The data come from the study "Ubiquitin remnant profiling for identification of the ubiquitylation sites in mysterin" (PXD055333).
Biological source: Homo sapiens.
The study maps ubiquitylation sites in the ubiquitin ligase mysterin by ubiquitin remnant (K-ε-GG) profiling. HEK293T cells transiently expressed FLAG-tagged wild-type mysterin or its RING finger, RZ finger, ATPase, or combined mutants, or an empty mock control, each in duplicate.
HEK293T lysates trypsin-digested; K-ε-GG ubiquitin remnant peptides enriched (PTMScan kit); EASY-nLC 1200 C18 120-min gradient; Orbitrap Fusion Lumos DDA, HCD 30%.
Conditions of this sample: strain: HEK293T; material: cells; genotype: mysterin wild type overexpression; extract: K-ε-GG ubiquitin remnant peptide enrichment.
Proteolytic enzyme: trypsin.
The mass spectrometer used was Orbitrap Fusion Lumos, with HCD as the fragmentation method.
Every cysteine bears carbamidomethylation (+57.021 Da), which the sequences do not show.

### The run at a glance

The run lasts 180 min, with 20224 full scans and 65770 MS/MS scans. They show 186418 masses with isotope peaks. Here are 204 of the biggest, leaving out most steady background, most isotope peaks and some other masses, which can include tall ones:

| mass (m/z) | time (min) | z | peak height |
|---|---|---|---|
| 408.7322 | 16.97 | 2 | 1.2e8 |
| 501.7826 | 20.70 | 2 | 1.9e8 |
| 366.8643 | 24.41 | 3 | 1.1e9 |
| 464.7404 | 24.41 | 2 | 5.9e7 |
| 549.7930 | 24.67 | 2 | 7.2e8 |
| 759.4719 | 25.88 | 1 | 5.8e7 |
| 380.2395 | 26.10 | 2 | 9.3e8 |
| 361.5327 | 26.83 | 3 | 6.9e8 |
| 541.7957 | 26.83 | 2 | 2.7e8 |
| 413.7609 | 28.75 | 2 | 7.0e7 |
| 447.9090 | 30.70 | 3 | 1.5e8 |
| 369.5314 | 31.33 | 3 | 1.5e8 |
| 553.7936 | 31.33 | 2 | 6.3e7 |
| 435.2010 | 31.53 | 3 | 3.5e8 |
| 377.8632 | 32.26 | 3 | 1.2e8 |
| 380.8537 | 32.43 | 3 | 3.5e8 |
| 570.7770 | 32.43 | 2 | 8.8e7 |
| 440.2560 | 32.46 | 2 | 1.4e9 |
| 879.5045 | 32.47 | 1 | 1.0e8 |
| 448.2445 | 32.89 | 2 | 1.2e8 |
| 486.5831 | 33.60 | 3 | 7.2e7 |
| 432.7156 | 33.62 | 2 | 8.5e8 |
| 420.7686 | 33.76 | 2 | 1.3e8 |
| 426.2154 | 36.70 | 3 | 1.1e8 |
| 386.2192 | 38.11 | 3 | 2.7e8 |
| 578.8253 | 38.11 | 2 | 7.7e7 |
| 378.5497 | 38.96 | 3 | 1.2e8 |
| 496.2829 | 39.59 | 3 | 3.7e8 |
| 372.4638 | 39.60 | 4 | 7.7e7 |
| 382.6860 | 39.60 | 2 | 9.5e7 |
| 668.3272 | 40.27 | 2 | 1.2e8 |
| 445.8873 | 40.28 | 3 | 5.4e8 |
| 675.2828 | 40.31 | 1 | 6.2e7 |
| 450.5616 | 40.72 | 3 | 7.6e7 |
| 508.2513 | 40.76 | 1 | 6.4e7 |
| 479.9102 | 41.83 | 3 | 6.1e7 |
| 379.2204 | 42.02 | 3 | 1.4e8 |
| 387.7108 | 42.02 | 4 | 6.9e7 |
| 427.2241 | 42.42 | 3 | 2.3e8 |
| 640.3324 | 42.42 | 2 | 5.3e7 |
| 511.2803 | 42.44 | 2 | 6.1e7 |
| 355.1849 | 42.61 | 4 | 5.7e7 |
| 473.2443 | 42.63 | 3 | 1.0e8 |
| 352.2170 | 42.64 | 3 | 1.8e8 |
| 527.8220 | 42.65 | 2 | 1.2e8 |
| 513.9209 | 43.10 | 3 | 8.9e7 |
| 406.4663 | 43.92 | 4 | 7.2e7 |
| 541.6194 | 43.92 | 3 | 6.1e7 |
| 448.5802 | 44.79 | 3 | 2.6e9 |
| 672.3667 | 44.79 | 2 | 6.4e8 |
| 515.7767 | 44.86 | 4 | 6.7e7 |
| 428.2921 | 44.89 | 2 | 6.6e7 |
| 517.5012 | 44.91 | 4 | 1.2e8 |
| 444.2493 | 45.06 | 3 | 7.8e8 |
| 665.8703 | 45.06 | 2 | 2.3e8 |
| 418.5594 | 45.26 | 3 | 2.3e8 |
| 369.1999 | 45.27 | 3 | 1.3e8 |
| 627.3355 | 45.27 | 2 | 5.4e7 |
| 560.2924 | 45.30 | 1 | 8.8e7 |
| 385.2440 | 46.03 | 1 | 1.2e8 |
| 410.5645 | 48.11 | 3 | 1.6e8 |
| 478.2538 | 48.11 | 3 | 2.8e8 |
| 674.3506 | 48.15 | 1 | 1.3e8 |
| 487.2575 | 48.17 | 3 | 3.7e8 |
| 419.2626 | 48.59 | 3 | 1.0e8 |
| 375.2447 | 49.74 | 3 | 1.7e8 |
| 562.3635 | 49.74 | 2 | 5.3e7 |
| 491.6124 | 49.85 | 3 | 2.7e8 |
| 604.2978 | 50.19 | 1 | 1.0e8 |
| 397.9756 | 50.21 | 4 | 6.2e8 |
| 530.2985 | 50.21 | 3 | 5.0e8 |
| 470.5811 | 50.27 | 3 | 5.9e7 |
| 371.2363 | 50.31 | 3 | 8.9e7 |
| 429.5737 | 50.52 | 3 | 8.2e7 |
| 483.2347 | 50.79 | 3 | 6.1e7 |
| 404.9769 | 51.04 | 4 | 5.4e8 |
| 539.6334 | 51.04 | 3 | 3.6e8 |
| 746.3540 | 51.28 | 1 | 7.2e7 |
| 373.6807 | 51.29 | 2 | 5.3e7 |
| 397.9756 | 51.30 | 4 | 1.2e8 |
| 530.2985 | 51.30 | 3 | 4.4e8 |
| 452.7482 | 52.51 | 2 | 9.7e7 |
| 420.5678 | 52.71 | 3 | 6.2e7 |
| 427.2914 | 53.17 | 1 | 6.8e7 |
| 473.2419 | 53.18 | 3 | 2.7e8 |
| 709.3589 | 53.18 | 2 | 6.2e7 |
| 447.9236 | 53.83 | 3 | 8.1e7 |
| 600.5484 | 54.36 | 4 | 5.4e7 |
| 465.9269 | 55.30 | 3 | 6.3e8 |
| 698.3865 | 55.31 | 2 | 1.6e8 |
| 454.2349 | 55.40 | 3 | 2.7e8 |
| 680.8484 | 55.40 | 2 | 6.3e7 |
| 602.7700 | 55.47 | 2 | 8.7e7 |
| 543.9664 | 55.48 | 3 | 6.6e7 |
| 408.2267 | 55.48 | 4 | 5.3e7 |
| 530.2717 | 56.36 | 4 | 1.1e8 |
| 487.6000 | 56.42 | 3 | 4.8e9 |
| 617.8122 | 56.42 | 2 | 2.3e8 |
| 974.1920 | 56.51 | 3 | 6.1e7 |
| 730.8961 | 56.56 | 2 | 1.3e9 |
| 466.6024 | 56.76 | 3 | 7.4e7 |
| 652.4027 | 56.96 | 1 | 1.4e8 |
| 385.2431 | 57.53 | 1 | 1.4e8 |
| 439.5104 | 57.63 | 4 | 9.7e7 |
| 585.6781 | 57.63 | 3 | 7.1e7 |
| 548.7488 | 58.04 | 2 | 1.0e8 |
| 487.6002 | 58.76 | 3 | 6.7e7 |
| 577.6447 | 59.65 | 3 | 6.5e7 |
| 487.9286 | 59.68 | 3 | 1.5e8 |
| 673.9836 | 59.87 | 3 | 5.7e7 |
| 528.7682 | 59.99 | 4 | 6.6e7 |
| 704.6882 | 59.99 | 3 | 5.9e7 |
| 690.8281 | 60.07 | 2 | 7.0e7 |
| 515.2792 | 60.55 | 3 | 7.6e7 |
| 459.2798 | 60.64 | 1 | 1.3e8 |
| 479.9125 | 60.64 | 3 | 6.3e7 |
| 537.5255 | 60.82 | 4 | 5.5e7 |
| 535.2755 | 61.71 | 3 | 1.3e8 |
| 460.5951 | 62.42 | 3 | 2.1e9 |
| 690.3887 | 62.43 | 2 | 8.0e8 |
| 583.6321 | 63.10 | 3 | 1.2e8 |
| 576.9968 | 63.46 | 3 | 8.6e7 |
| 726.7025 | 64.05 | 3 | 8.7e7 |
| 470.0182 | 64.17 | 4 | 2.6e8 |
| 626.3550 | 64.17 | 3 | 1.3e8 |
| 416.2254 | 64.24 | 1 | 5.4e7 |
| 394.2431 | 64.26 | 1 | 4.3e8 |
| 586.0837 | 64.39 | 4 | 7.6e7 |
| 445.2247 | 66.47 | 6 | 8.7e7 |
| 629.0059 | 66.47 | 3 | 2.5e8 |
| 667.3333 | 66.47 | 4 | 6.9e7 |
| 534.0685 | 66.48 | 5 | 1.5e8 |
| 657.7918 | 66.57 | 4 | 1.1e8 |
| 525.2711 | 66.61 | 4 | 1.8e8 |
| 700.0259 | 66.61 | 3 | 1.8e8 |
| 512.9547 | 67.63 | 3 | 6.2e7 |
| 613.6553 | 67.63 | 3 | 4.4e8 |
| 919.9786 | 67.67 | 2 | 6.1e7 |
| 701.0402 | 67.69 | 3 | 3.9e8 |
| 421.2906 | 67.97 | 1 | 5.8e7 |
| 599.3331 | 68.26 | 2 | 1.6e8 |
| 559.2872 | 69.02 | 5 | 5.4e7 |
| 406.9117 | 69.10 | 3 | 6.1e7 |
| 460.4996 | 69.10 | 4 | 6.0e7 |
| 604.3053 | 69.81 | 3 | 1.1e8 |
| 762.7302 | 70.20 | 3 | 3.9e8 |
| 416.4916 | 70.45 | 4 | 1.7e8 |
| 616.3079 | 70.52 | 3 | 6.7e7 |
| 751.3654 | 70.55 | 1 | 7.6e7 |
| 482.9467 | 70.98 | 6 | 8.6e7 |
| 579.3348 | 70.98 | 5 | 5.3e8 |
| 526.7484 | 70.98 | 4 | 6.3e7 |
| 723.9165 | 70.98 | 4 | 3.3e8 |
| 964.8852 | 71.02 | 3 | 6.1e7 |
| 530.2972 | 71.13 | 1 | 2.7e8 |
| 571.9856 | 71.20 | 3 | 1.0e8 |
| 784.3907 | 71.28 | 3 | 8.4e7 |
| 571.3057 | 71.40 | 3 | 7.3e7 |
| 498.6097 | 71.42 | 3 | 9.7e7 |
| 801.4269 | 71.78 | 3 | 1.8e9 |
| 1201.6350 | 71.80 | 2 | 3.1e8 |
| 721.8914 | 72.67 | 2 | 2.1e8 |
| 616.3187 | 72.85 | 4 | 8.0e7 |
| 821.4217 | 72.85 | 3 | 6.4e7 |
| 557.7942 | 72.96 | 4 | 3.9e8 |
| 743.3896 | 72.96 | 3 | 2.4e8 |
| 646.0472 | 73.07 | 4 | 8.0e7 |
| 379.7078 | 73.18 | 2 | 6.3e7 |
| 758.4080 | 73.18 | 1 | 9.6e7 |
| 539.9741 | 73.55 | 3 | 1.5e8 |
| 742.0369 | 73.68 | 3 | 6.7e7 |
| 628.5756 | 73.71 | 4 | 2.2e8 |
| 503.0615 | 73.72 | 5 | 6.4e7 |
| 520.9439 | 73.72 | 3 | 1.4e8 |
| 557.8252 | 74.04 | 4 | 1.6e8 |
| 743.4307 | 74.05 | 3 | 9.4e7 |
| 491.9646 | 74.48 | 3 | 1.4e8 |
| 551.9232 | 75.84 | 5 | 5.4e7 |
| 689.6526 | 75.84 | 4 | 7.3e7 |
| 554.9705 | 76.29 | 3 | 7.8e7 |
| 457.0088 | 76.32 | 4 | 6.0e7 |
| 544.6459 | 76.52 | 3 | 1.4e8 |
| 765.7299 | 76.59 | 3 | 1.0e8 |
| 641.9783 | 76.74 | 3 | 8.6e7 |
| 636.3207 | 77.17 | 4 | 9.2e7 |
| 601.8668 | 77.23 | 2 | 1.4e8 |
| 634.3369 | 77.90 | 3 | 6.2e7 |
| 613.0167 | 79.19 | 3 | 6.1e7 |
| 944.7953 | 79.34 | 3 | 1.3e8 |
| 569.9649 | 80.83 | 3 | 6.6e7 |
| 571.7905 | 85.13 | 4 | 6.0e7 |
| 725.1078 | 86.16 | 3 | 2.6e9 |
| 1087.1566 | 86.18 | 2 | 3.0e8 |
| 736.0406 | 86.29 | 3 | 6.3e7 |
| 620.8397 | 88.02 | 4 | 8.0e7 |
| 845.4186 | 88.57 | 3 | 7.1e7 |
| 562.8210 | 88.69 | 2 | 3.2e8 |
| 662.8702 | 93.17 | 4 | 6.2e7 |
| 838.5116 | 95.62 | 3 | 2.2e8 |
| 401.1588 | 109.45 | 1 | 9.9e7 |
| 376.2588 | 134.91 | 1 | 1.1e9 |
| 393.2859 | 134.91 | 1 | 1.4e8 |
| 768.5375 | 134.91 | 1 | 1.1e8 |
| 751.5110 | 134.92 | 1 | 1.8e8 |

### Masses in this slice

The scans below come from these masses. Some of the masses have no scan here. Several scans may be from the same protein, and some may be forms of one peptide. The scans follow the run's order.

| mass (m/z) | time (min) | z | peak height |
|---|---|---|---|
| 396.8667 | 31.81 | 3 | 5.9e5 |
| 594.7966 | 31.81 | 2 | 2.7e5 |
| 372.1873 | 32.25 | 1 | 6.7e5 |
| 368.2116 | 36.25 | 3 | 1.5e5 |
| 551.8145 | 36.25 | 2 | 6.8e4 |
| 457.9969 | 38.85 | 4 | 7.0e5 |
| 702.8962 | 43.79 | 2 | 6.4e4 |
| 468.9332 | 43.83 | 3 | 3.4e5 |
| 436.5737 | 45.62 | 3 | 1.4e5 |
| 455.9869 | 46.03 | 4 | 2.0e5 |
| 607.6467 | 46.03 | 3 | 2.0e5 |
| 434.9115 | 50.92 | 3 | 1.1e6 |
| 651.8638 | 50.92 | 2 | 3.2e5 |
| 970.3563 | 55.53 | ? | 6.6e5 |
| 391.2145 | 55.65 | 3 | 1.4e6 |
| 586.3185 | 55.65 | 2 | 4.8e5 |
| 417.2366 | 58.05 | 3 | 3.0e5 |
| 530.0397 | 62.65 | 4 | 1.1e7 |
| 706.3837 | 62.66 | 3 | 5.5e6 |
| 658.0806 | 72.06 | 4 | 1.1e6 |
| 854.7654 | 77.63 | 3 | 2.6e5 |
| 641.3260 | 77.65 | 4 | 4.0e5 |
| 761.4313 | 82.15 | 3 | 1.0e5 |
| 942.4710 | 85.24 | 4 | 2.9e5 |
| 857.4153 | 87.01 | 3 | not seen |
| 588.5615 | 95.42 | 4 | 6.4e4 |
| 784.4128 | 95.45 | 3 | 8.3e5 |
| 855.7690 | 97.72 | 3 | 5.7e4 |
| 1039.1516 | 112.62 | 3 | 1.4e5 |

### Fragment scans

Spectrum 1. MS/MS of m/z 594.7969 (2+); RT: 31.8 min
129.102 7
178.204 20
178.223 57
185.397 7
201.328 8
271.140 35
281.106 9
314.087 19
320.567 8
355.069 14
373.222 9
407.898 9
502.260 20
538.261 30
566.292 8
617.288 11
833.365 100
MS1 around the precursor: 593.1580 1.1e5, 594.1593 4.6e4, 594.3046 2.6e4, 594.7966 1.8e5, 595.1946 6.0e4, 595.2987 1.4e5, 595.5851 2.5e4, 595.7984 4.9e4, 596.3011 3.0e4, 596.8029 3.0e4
Peak identities:
  373.222 y3 +PTR
  502.260 y4 +E
  617.288 y5 +D
  833.365 y7 +SE
  538.261 y8++ +K(gg)
Peptide matches:
- LK(gg)SEDEPTR, probability 99%
From: Transportin-1 (TNPO1, Q92973) (or a close relative)

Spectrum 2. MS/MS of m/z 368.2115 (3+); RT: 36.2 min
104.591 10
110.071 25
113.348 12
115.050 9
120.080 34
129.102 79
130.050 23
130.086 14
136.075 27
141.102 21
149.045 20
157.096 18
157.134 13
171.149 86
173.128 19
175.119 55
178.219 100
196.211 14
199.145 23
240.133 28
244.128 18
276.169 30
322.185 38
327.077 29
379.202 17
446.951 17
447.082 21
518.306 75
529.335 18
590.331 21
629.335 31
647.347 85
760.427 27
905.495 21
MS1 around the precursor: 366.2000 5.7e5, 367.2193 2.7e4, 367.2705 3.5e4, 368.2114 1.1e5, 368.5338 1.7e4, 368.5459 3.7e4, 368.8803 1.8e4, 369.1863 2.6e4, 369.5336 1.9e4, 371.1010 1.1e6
Peak identities:
  175.119 y1 +R
  276.169 y2 +T
  518.306 y3 +K(gg)
  647.347 y4 +E
  760.427 y5 +L
  199.145 b2 +VV
  629.335 y4-H2O
  171.149 a2
  244.128 VGS internal
Peptide matches:
- VVGSLEK(gg)TR, probability 95%
From: Transmembrane protein with metallophosphoesterase domain (TMPPE, Q6ZT21)

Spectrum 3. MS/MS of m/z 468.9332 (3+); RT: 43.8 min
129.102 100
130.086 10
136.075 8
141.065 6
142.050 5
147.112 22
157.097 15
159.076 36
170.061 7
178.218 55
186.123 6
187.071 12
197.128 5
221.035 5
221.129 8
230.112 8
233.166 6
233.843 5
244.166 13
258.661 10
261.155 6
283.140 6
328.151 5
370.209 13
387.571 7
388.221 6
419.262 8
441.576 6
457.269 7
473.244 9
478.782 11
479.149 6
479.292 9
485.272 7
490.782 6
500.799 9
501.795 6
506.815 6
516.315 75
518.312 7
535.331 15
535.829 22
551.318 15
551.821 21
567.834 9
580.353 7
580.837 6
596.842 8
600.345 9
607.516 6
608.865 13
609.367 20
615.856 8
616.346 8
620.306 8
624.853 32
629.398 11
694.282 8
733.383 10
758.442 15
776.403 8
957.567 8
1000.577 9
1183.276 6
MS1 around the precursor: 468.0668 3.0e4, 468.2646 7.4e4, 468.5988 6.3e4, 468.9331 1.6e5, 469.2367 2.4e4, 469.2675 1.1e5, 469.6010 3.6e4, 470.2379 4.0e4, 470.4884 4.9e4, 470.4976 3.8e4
Peak identities:
  147.112 y1 +K
  419.262 y4 +SGK
  516.315 y5 +P
  258.661 y5++
  629.398 y6 +L
  758.442 y7 +E
  1000.577 y8 +K(gg)
  500.799 y8++
  551.318 y9++ +T
  624.853 y10++ +F
  157.097 b2 +GV
  776.403 b6
  130.086 y1-NH3
  616.346 y10-NH3++
  129.102 a2
  186.123 GK internal
  370.209 PSGK internal
  485.272 K(gg)EL internal
  620.306 FTK(gg)E internal
  551.821 y9++ M+1
Peptide matches:
- GVFTK(gg)ELPSGKK, probability 99%
From: Peroxiredoxin-6 (PRDX6, P30041)

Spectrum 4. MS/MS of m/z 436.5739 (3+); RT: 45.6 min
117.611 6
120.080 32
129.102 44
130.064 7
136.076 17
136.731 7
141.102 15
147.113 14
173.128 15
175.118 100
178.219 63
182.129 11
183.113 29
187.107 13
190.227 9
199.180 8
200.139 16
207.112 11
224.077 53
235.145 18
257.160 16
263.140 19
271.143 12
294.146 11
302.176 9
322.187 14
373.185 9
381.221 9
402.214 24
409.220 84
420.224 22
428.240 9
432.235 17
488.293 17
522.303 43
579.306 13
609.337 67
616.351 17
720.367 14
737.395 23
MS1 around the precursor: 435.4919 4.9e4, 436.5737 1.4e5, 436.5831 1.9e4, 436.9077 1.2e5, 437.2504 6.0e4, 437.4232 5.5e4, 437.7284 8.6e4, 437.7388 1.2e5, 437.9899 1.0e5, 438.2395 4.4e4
Peak identities:
  175.118 y1 +R
  322.187 y2 +F
  409.220 y3 +S
  522.303 y4 +L
  609.337 y5 +S
  737.395 y6 +Q
  720.367 y6-NH3
  200.139 a2
  120.080 imm F
Peptide matches:
- QVTK(gg)QSLSFR, probability 99%
From: Transcriptional regulator ATRX (ATRX, P46100)

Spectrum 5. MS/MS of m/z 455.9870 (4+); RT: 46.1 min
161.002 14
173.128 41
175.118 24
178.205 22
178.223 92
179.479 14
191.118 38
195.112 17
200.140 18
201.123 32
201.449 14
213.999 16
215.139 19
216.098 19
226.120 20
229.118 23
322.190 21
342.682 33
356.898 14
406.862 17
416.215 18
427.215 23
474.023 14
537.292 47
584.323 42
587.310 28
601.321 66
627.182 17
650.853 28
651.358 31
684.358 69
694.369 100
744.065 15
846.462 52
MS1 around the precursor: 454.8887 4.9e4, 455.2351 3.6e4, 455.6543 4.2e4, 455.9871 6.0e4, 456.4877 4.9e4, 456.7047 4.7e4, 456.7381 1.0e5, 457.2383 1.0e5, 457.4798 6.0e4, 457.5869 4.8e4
Peak identities:
  175.118 y1 +R
  416.215 y6++
  537.292 y7++ +K(gg)
  601.321 y8++ +Q
  650.853 y9++ +V
  694.369 y10++ +S
  191.118 a2
  651.358 y9++ M+1
Peptide matches:
- AFSQSVQK(gg)IREEER, probability 90%
From: ATP-binding cassette sub-family C member 5 (ABCC5, O15440)

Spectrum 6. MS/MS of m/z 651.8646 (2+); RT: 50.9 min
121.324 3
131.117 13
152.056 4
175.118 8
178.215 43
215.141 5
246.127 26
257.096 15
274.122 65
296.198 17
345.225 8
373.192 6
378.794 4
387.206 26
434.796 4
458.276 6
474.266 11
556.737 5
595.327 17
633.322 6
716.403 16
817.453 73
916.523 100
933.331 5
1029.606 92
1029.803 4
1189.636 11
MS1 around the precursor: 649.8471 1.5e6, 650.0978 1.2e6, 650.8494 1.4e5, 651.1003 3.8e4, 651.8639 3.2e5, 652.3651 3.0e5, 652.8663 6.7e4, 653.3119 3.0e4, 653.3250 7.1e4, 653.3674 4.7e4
Peak identities:
  175.118 y1 +R
  345.225 y3 +GI
  474.266 y4 +E
  716.403 y5 +K(gg)
  817.453 y6 +T
  916.523 y7 +V
  1029.606 y8 +I
  1189.636 y9 +C
  595.327 y9++
  274.122 b2 +IC
  387.206 b3 +I
  246.127 a2
  373.192 CIV internal
Peptide matches:
- ICIVTK(gg)EGIR, probability 99%
From: Proteasome subunit beta type-1 (PSMB1, P20618)

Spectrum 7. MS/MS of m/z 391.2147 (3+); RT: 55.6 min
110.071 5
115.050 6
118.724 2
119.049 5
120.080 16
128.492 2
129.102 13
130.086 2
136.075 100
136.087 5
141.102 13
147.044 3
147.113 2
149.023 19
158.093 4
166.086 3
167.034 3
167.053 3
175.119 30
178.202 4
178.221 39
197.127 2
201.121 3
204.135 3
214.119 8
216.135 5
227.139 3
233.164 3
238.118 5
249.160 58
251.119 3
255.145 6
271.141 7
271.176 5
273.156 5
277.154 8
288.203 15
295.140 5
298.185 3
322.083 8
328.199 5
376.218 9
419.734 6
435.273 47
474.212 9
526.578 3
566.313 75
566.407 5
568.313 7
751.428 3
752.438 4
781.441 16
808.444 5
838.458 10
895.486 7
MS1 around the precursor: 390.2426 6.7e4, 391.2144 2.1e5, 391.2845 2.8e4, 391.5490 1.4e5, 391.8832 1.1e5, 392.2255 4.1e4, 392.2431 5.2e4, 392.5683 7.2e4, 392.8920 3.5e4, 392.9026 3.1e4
Peak identities:
  175.119 y1 +R
  288.203 y2 +L
  435.273 y3 +F
  566.313 y4 +M
  808.444 y5 +K(gg)
  895.486 y6 +S
  277.154 b2 +YI
  158.093 y1-NH3
  271.176 y2-NH3
  249.160 a2
  201.121 IS internal
  120.080 imm F
  136.075 imm Y
Peptide matches:
- YISK(gg)MFLR, probability 99%
From: Small nuclear ribonucleoprotein Sm D2 (SNRPD2, P62316)

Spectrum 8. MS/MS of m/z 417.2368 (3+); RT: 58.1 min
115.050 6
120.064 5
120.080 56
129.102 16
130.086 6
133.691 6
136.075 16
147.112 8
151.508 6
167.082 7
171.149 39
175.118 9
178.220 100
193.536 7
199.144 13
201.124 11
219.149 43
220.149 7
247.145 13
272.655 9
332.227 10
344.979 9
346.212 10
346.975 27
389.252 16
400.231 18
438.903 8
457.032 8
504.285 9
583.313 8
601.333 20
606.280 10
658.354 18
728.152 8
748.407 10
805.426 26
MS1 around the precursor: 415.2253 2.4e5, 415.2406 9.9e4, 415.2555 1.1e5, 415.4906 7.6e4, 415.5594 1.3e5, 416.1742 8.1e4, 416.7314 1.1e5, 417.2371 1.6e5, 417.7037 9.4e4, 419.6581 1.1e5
Peak identities:
  147.112 y1 +K
  389.252 y2 +K(gg)
  504.285 y3 +D
  601.333 y4 +P
  658.354 y5 +G
  805.426 y6 +F
  199.144 b2 +VV
  346.212 b3 +F
  129.102 y1-H2O
  130.086 y1-NH3
  583.313 y4-H2O
  171.149 a2
  120.080 imm F
Peptide matches:
- VVFVFGPDK(gg)K, probability 99%
From: Peroxiredoxin-6 (PRDX6, P30041)

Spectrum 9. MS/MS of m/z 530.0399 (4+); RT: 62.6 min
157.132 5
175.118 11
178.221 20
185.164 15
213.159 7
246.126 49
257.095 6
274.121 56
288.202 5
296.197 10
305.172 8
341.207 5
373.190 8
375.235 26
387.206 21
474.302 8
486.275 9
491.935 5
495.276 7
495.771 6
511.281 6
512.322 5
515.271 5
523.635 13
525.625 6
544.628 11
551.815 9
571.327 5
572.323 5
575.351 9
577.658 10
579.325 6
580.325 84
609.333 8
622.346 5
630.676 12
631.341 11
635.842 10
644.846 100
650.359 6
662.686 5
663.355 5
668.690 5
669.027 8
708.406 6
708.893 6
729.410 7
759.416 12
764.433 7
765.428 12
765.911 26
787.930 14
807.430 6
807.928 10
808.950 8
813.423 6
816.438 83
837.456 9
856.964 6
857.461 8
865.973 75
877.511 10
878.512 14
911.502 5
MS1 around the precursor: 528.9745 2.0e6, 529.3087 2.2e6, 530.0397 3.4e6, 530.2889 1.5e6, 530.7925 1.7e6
Relative to scan 6, the neutral mass is about 814.42 Da heavier. The peaks in common include scan 6's b2, b3 and y1.
Peak identities:
  175.118 y1 +R
  288.202 y2 +L
  375.235 y3 +S
  474.302 y4 +V
  575.351 y5 +T
  495.276 y8++ +REE
  551.815 y9++ +I
  580.325 y10++ +G
  644.846 y11++ +E
  765.911 y12++ +K(gg)
  816.438 y13++ +T
  544.628 y13+++
  865.973 y14++ +V
  668.690 y16+++ +CI
  274.121 b2 +IC
  387.206 b3 +I
  486.275 b4 +V
  635.842 y11-H2O++
  807.430 y13-H2O++
  807.928 y13-NH3++
  856.964 y14-H2O++
  857.461 y14-NH3++
  813.423 b13-H2O++
  246.126 a2
  185.164 IV-CO internal
  213.159 IV internal
  373.190 CIV internal
  669.027 y16+++ M+1
Peptide matches:
- ICIVTK(gg)EGIREETVSLR, probability 99%
From: Proteasome subunit beta type-1 (PSMB1, P20618)

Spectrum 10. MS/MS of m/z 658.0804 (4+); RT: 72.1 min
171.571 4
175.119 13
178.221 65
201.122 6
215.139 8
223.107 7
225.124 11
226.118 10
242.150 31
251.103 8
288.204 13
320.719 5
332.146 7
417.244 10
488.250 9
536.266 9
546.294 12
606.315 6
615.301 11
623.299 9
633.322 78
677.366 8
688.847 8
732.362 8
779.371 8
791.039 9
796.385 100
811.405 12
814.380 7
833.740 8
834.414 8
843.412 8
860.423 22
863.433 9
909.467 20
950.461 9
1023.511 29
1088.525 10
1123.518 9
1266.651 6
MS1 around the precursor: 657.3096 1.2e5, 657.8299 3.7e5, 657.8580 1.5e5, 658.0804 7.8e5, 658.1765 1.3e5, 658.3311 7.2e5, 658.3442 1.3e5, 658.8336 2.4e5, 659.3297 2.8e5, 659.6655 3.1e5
Peak identities: no assignments
Peptide matches: no confident match

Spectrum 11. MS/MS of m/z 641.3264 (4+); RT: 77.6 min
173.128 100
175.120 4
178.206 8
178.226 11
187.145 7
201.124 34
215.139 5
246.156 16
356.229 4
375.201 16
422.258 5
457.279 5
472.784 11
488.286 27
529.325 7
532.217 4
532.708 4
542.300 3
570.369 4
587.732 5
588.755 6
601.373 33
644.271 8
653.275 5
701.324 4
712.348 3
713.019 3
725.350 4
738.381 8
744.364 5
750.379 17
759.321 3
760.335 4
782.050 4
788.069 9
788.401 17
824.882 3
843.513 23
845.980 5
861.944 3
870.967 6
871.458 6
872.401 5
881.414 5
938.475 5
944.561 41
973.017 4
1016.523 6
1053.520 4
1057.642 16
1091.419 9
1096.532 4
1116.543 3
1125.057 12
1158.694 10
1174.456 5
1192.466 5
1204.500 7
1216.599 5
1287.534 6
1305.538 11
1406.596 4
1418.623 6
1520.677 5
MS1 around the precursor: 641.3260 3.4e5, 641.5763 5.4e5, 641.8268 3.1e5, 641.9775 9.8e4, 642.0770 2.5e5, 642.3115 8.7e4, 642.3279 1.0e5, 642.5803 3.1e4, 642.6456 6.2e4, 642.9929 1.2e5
Peak identities:
  175.120 y1 +R
  246.156 y2 +A
  375.201 y3 +E
  488.286 y4 +I
  601.373 y5 +I
  843.513 y6 +K(gg)
  422.258 y6++
  944.561 y7 +T
  472.784 y7++
  1057.642 y8 +L
  529.325 y8++
  1158.694 y9 +T
  870.967 y14++
  973.017 y16++ +GF
  1016.523 y17++ +S
  1096.532 y18++ +C
  1125.057 y19++ +G
  750.379 y19+++
  788.069 y20+++ +I
  201.124 b2 +TV
  861.944 y14-H2O++
  1116.543 y19-NH3++
  173.128 a2
  187.145 LT-CO internal
  215.139 LT internal
  356.229 K(gg)I internal
  457.279 LTK(gg) internal
  570.369 LTK(gg)I internal
  788.401 y20+++ M+1
Peptide matches:
- TVIGCSGFHGDCLTLTK(gg)IIEAR, probability 99%
From: Proteasome subunit beta type-1 (PSMB1, P20618)

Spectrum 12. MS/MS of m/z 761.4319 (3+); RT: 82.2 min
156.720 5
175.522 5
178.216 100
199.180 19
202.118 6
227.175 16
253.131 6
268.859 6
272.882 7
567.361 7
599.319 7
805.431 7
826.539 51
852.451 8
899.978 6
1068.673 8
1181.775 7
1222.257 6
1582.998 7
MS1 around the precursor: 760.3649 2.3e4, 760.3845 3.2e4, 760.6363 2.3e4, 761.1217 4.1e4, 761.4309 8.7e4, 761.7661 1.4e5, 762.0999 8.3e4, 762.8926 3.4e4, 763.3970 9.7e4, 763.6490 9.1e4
Peak identities:
  826.539 y8
  1068.673 y9 +K(gg)
  1181.775 y10 +L
  227.175 b2 +LL
  199.180 a2
  599.319 NELK(gg) internal
Peptide matches:
- LLLETCQNELK(gg)PGSVLLLK, probability 60%
From: Homologous recombination OB-fold protein (HROB, Q8N3J3), if the peptide is right

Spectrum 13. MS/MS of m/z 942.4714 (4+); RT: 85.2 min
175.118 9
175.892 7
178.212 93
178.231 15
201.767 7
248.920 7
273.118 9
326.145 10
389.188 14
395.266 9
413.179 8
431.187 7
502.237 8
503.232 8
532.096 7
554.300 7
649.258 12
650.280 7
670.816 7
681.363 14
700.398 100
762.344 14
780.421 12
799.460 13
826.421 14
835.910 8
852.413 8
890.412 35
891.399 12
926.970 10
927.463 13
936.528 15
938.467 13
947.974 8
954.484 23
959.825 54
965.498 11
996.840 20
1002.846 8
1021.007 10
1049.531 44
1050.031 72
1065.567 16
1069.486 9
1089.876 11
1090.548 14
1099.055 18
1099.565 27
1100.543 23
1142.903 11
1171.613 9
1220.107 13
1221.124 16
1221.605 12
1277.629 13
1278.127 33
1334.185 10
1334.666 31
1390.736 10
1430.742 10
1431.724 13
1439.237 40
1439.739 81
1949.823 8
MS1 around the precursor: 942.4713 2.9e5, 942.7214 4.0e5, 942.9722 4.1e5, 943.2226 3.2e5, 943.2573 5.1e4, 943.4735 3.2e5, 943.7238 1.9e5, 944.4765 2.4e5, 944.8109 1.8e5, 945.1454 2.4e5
Peak identities:
  175.118 y1 +R
  700.398 y6
  799.460 y7 +V
  936.528 y8 +H
  1065.567 y9 +E
  826.421 y14++
  1021.007 y16++ +FK(gg)
  1049.531 y17++ +G
  1099.055 y18++ +V
  1220.107 y20++ +NQ
  1277.629 y21++ +D
  1334.185 y22++ +L
  1390.736 y23++ +L
  927.463 y23+++
  1439.237 y24++ +P
  959.825 y24+++
  273.118 b4
  431.187 b6 +AS
  649.258 b8 +AM(ox)
  762.344 b9 +L
  890.412 b10 +Q
  1100.543 b12 +PL
  938.467 y15-H2O++
  1090.548 y18-NH3++
  1430.742 y24-NH3++
  326.145 b5-H2O
  413.179 b6-H2O
  1050.031 b20-NH3++
  1099.565 y18++ M+1
  1278.127 y21++ M+1
  1439.739 y24++ M+1
Peptide matches:
- AGGSASAM(ox)LQPLLDNQVGFK(gg)NMQNVEHVPLSLDR, probability 99%
From: Proteasome subunit beta type-1 (PSMB1, P20618)

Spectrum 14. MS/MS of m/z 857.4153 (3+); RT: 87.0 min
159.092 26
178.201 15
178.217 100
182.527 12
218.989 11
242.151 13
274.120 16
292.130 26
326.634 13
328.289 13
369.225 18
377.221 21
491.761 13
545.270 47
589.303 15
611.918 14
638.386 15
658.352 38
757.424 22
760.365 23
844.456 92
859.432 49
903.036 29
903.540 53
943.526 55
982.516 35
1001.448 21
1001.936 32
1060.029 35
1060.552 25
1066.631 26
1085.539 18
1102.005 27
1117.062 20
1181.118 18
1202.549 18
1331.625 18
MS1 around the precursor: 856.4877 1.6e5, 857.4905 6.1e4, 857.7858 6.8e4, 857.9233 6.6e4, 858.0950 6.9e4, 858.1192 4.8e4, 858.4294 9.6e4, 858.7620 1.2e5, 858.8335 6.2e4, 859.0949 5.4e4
Peak identities: no assignments
Peptide matches: unknown

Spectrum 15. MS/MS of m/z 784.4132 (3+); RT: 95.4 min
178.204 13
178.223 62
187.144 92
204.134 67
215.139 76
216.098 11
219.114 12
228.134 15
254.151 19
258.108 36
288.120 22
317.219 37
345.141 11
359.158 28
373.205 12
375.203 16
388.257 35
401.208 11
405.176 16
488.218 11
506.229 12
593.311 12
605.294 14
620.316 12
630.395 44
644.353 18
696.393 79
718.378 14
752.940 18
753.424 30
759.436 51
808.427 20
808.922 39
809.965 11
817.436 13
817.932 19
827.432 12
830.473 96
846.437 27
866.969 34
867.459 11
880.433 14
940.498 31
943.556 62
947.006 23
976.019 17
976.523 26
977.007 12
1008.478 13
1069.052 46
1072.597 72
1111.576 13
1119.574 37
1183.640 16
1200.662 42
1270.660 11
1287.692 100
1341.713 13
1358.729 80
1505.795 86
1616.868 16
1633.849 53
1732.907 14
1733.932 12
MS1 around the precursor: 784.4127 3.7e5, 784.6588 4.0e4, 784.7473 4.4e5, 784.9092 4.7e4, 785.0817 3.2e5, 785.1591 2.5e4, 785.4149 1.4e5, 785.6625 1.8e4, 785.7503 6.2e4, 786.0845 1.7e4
Peak identities:
  204.134 y2 +GK
  317.219 y3 +L
  388.257 y4 +A
  630.395 y5 +K(gg)
  759.436 y6 +E
  830.473 y7 +A
  943.556 y8 +L
  1072.597 y9 +E
  1200.662 y10 +Q
  1287.692 y11 +S
  644.353 y11++
  1358.729 y12 +A
  1505.795 y13 +F
  1633.849 y14 +Q
  817.436 y14++
  866.969 y15++ +V
  940.498 y16++ +F
  976.019 y17++ +A
  1069.052 y19++ +GE
  1119.574 y20++ +T
  215.139 b2 +IT
  401.208 b4 +GE
  718.378 b7 +AFV
  846.437 b8 +Q
  1183.640 y10-NH3
  1270.660 y11-NH3
  1341.713 y12-NH3
  808.427 y14-H2O++
  808.922 y14-NH3++
  254.151 b3-H2O
  187.144 a2
  373.205 a4
  216.098 SQ internal
  219.114 AF internal
  228.134 VQ internal
  258.108 QE internal
  288.120 TGE internal
  345.141 SQE internal
  359.158 TGEA internal
  375.203 FVQ internal
  405.176 GEAF internal
  817.932 y14++ M+1
  976.523 y17++ M+1
Peptide matches:
- ITGEAFVQFASQELAEK(gg)ALGK, probability 99%
From: Heterogeneous nuclear ribonucleoprotein F (HNRNPF, P52597)

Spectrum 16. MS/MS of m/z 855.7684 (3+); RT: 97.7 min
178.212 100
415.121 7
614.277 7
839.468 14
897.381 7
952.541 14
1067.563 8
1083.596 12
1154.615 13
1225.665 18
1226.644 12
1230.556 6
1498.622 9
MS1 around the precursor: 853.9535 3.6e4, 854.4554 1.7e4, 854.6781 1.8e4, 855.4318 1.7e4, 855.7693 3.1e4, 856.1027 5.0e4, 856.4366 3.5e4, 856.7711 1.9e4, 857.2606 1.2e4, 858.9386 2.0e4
Peak identities:
  839.468 y7
  952.541 y8 +L
  1083.596 y9 +M
  1154.615 y10 +A
  1225.665 y11 +A
  614.277 b11++
Peptide matches:
- HSNNK(gg)AMTTGAIAAMLSTILYSR, probability 90%
From: Proteasome subunit beta type-1 (PSMB1, P20618)

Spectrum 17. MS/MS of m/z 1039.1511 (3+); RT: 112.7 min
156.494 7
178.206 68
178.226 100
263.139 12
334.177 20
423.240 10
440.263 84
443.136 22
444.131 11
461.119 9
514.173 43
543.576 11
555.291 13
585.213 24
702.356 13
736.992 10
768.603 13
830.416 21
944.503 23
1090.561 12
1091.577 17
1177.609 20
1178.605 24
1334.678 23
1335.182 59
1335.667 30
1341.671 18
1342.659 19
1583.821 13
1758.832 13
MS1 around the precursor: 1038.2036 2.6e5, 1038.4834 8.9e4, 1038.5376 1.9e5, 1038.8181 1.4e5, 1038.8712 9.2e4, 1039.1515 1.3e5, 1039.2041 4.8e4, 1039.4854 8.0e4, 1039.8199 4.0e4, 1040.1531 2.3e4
Peak identities: no assignments
Peptide matches: none found

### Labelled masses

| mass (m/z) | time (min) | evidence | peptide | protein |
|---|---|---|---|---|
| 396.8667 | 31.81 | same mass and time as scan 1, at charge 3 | LK(gg)SEDEPTR | TNPO1 (or a close relative) |
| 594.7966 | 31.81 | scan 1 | LK(gg)SEDEPTR | TNPO1 (or a close relative) |
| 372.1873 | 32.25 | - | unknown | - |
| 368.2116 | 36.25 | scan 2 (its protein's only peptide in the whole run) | VVGSLEK(gg)TR | TMPPE (rests on one peptide) |
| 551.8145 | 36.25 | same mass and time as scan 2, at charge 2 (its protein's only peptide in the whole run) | VVGSLEK(gg)TR | TMPPE (rests on one peptide) |
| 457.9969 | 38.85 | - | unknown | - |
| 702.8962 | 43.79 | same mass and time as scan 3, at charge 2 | GVFTK(gg)ELPSGKK | PRDX6 |
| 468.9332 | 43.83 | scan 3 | GVFTK(gg)ELPSGKK | PRDX6 |
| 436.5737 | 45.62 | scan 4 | QVTK(gg)QSLSFR | ATRX |
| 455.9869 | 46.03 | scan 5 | AFSQSVQK(gg)IREEER | ABCC5 |
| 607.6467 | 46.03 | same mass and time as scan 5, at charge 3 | AFSQSVQK(gg)IREEER | ABCC5 |
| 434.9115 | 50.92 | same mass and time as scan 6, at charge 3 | ICIVTK(gg)EGIR | PSMB1 |
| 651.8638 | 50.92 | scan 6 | ICIVTK(gg)EGIR | PSMB1 |
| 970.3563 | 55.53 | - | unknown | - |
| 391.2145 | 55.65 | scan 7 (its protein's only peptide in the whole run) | YISK(gg)MFLR | SNRPD2 (rests on one peptide) |
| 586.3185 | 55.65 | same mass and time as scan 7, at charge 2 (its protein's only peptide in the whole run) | YISK(gg)MFLR | SNRPD2 (rests on one peptide) |
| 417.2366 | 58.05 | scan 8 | VVFVFGPDK(gg)K | PRDX6 |
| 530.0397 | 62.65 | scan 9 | ICIVTK(gg)EGIREETVSLR | PSMB1 |
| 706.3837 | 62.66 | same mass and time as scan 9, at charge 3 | ICIVTK(gg)EGIREETVSLR | PSMB1 |
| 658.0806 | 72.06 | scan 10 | unknown | - |
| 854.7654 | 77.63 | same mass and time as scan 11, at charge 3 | TVIGCSGFHGDCLTLTK(gg)IIEAR | PSMB1 |
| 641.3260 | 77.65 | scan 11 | TVIGCSGFHGDCLTLTK(gg)IIEAR | PSMB1 |
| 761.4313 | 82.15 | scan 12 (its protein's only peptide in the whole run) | LLLETCQNELK(gg)PGSVLLLK (uncertain) | HROB, if the peptide is right (rests on one peptide) |
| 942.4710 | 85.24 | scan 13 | AGGSASAM(ox)LQPLLDNQVGFK(gg)NMQNVEHVPLSLDR | PSMB1 |
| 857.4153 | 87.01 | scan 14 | unknown | - |
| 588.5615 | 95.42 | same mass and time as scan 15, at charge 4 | ITGEAFVQFASQELAEK(gg)ALGK | HNRNPF |
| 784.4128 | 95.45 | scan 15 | ITGEAFVQFASQELAEK(gg)ALGK | HNRNPF |
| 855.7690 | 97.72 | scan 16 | HSNNK(gg)AMTTGAIAAMLSTILYSR | PSMB1 |
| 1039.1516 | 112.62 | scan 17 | unknown | - |

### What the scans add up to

- Scans 3 and 8: 2 peptides of Peroxiredoxin-6 (PRDX6, P30041). These scans cover residues 133-142 and 205-216 of its 224 residues.
- Scans 6, 9, 11, 13 and 16: 5 peptides of Proteasome subunit beta type-1 (PSMB1, P20618). These scans cover residues 78-99, 105-127, 165-198 and 223-239 of its 241 residues.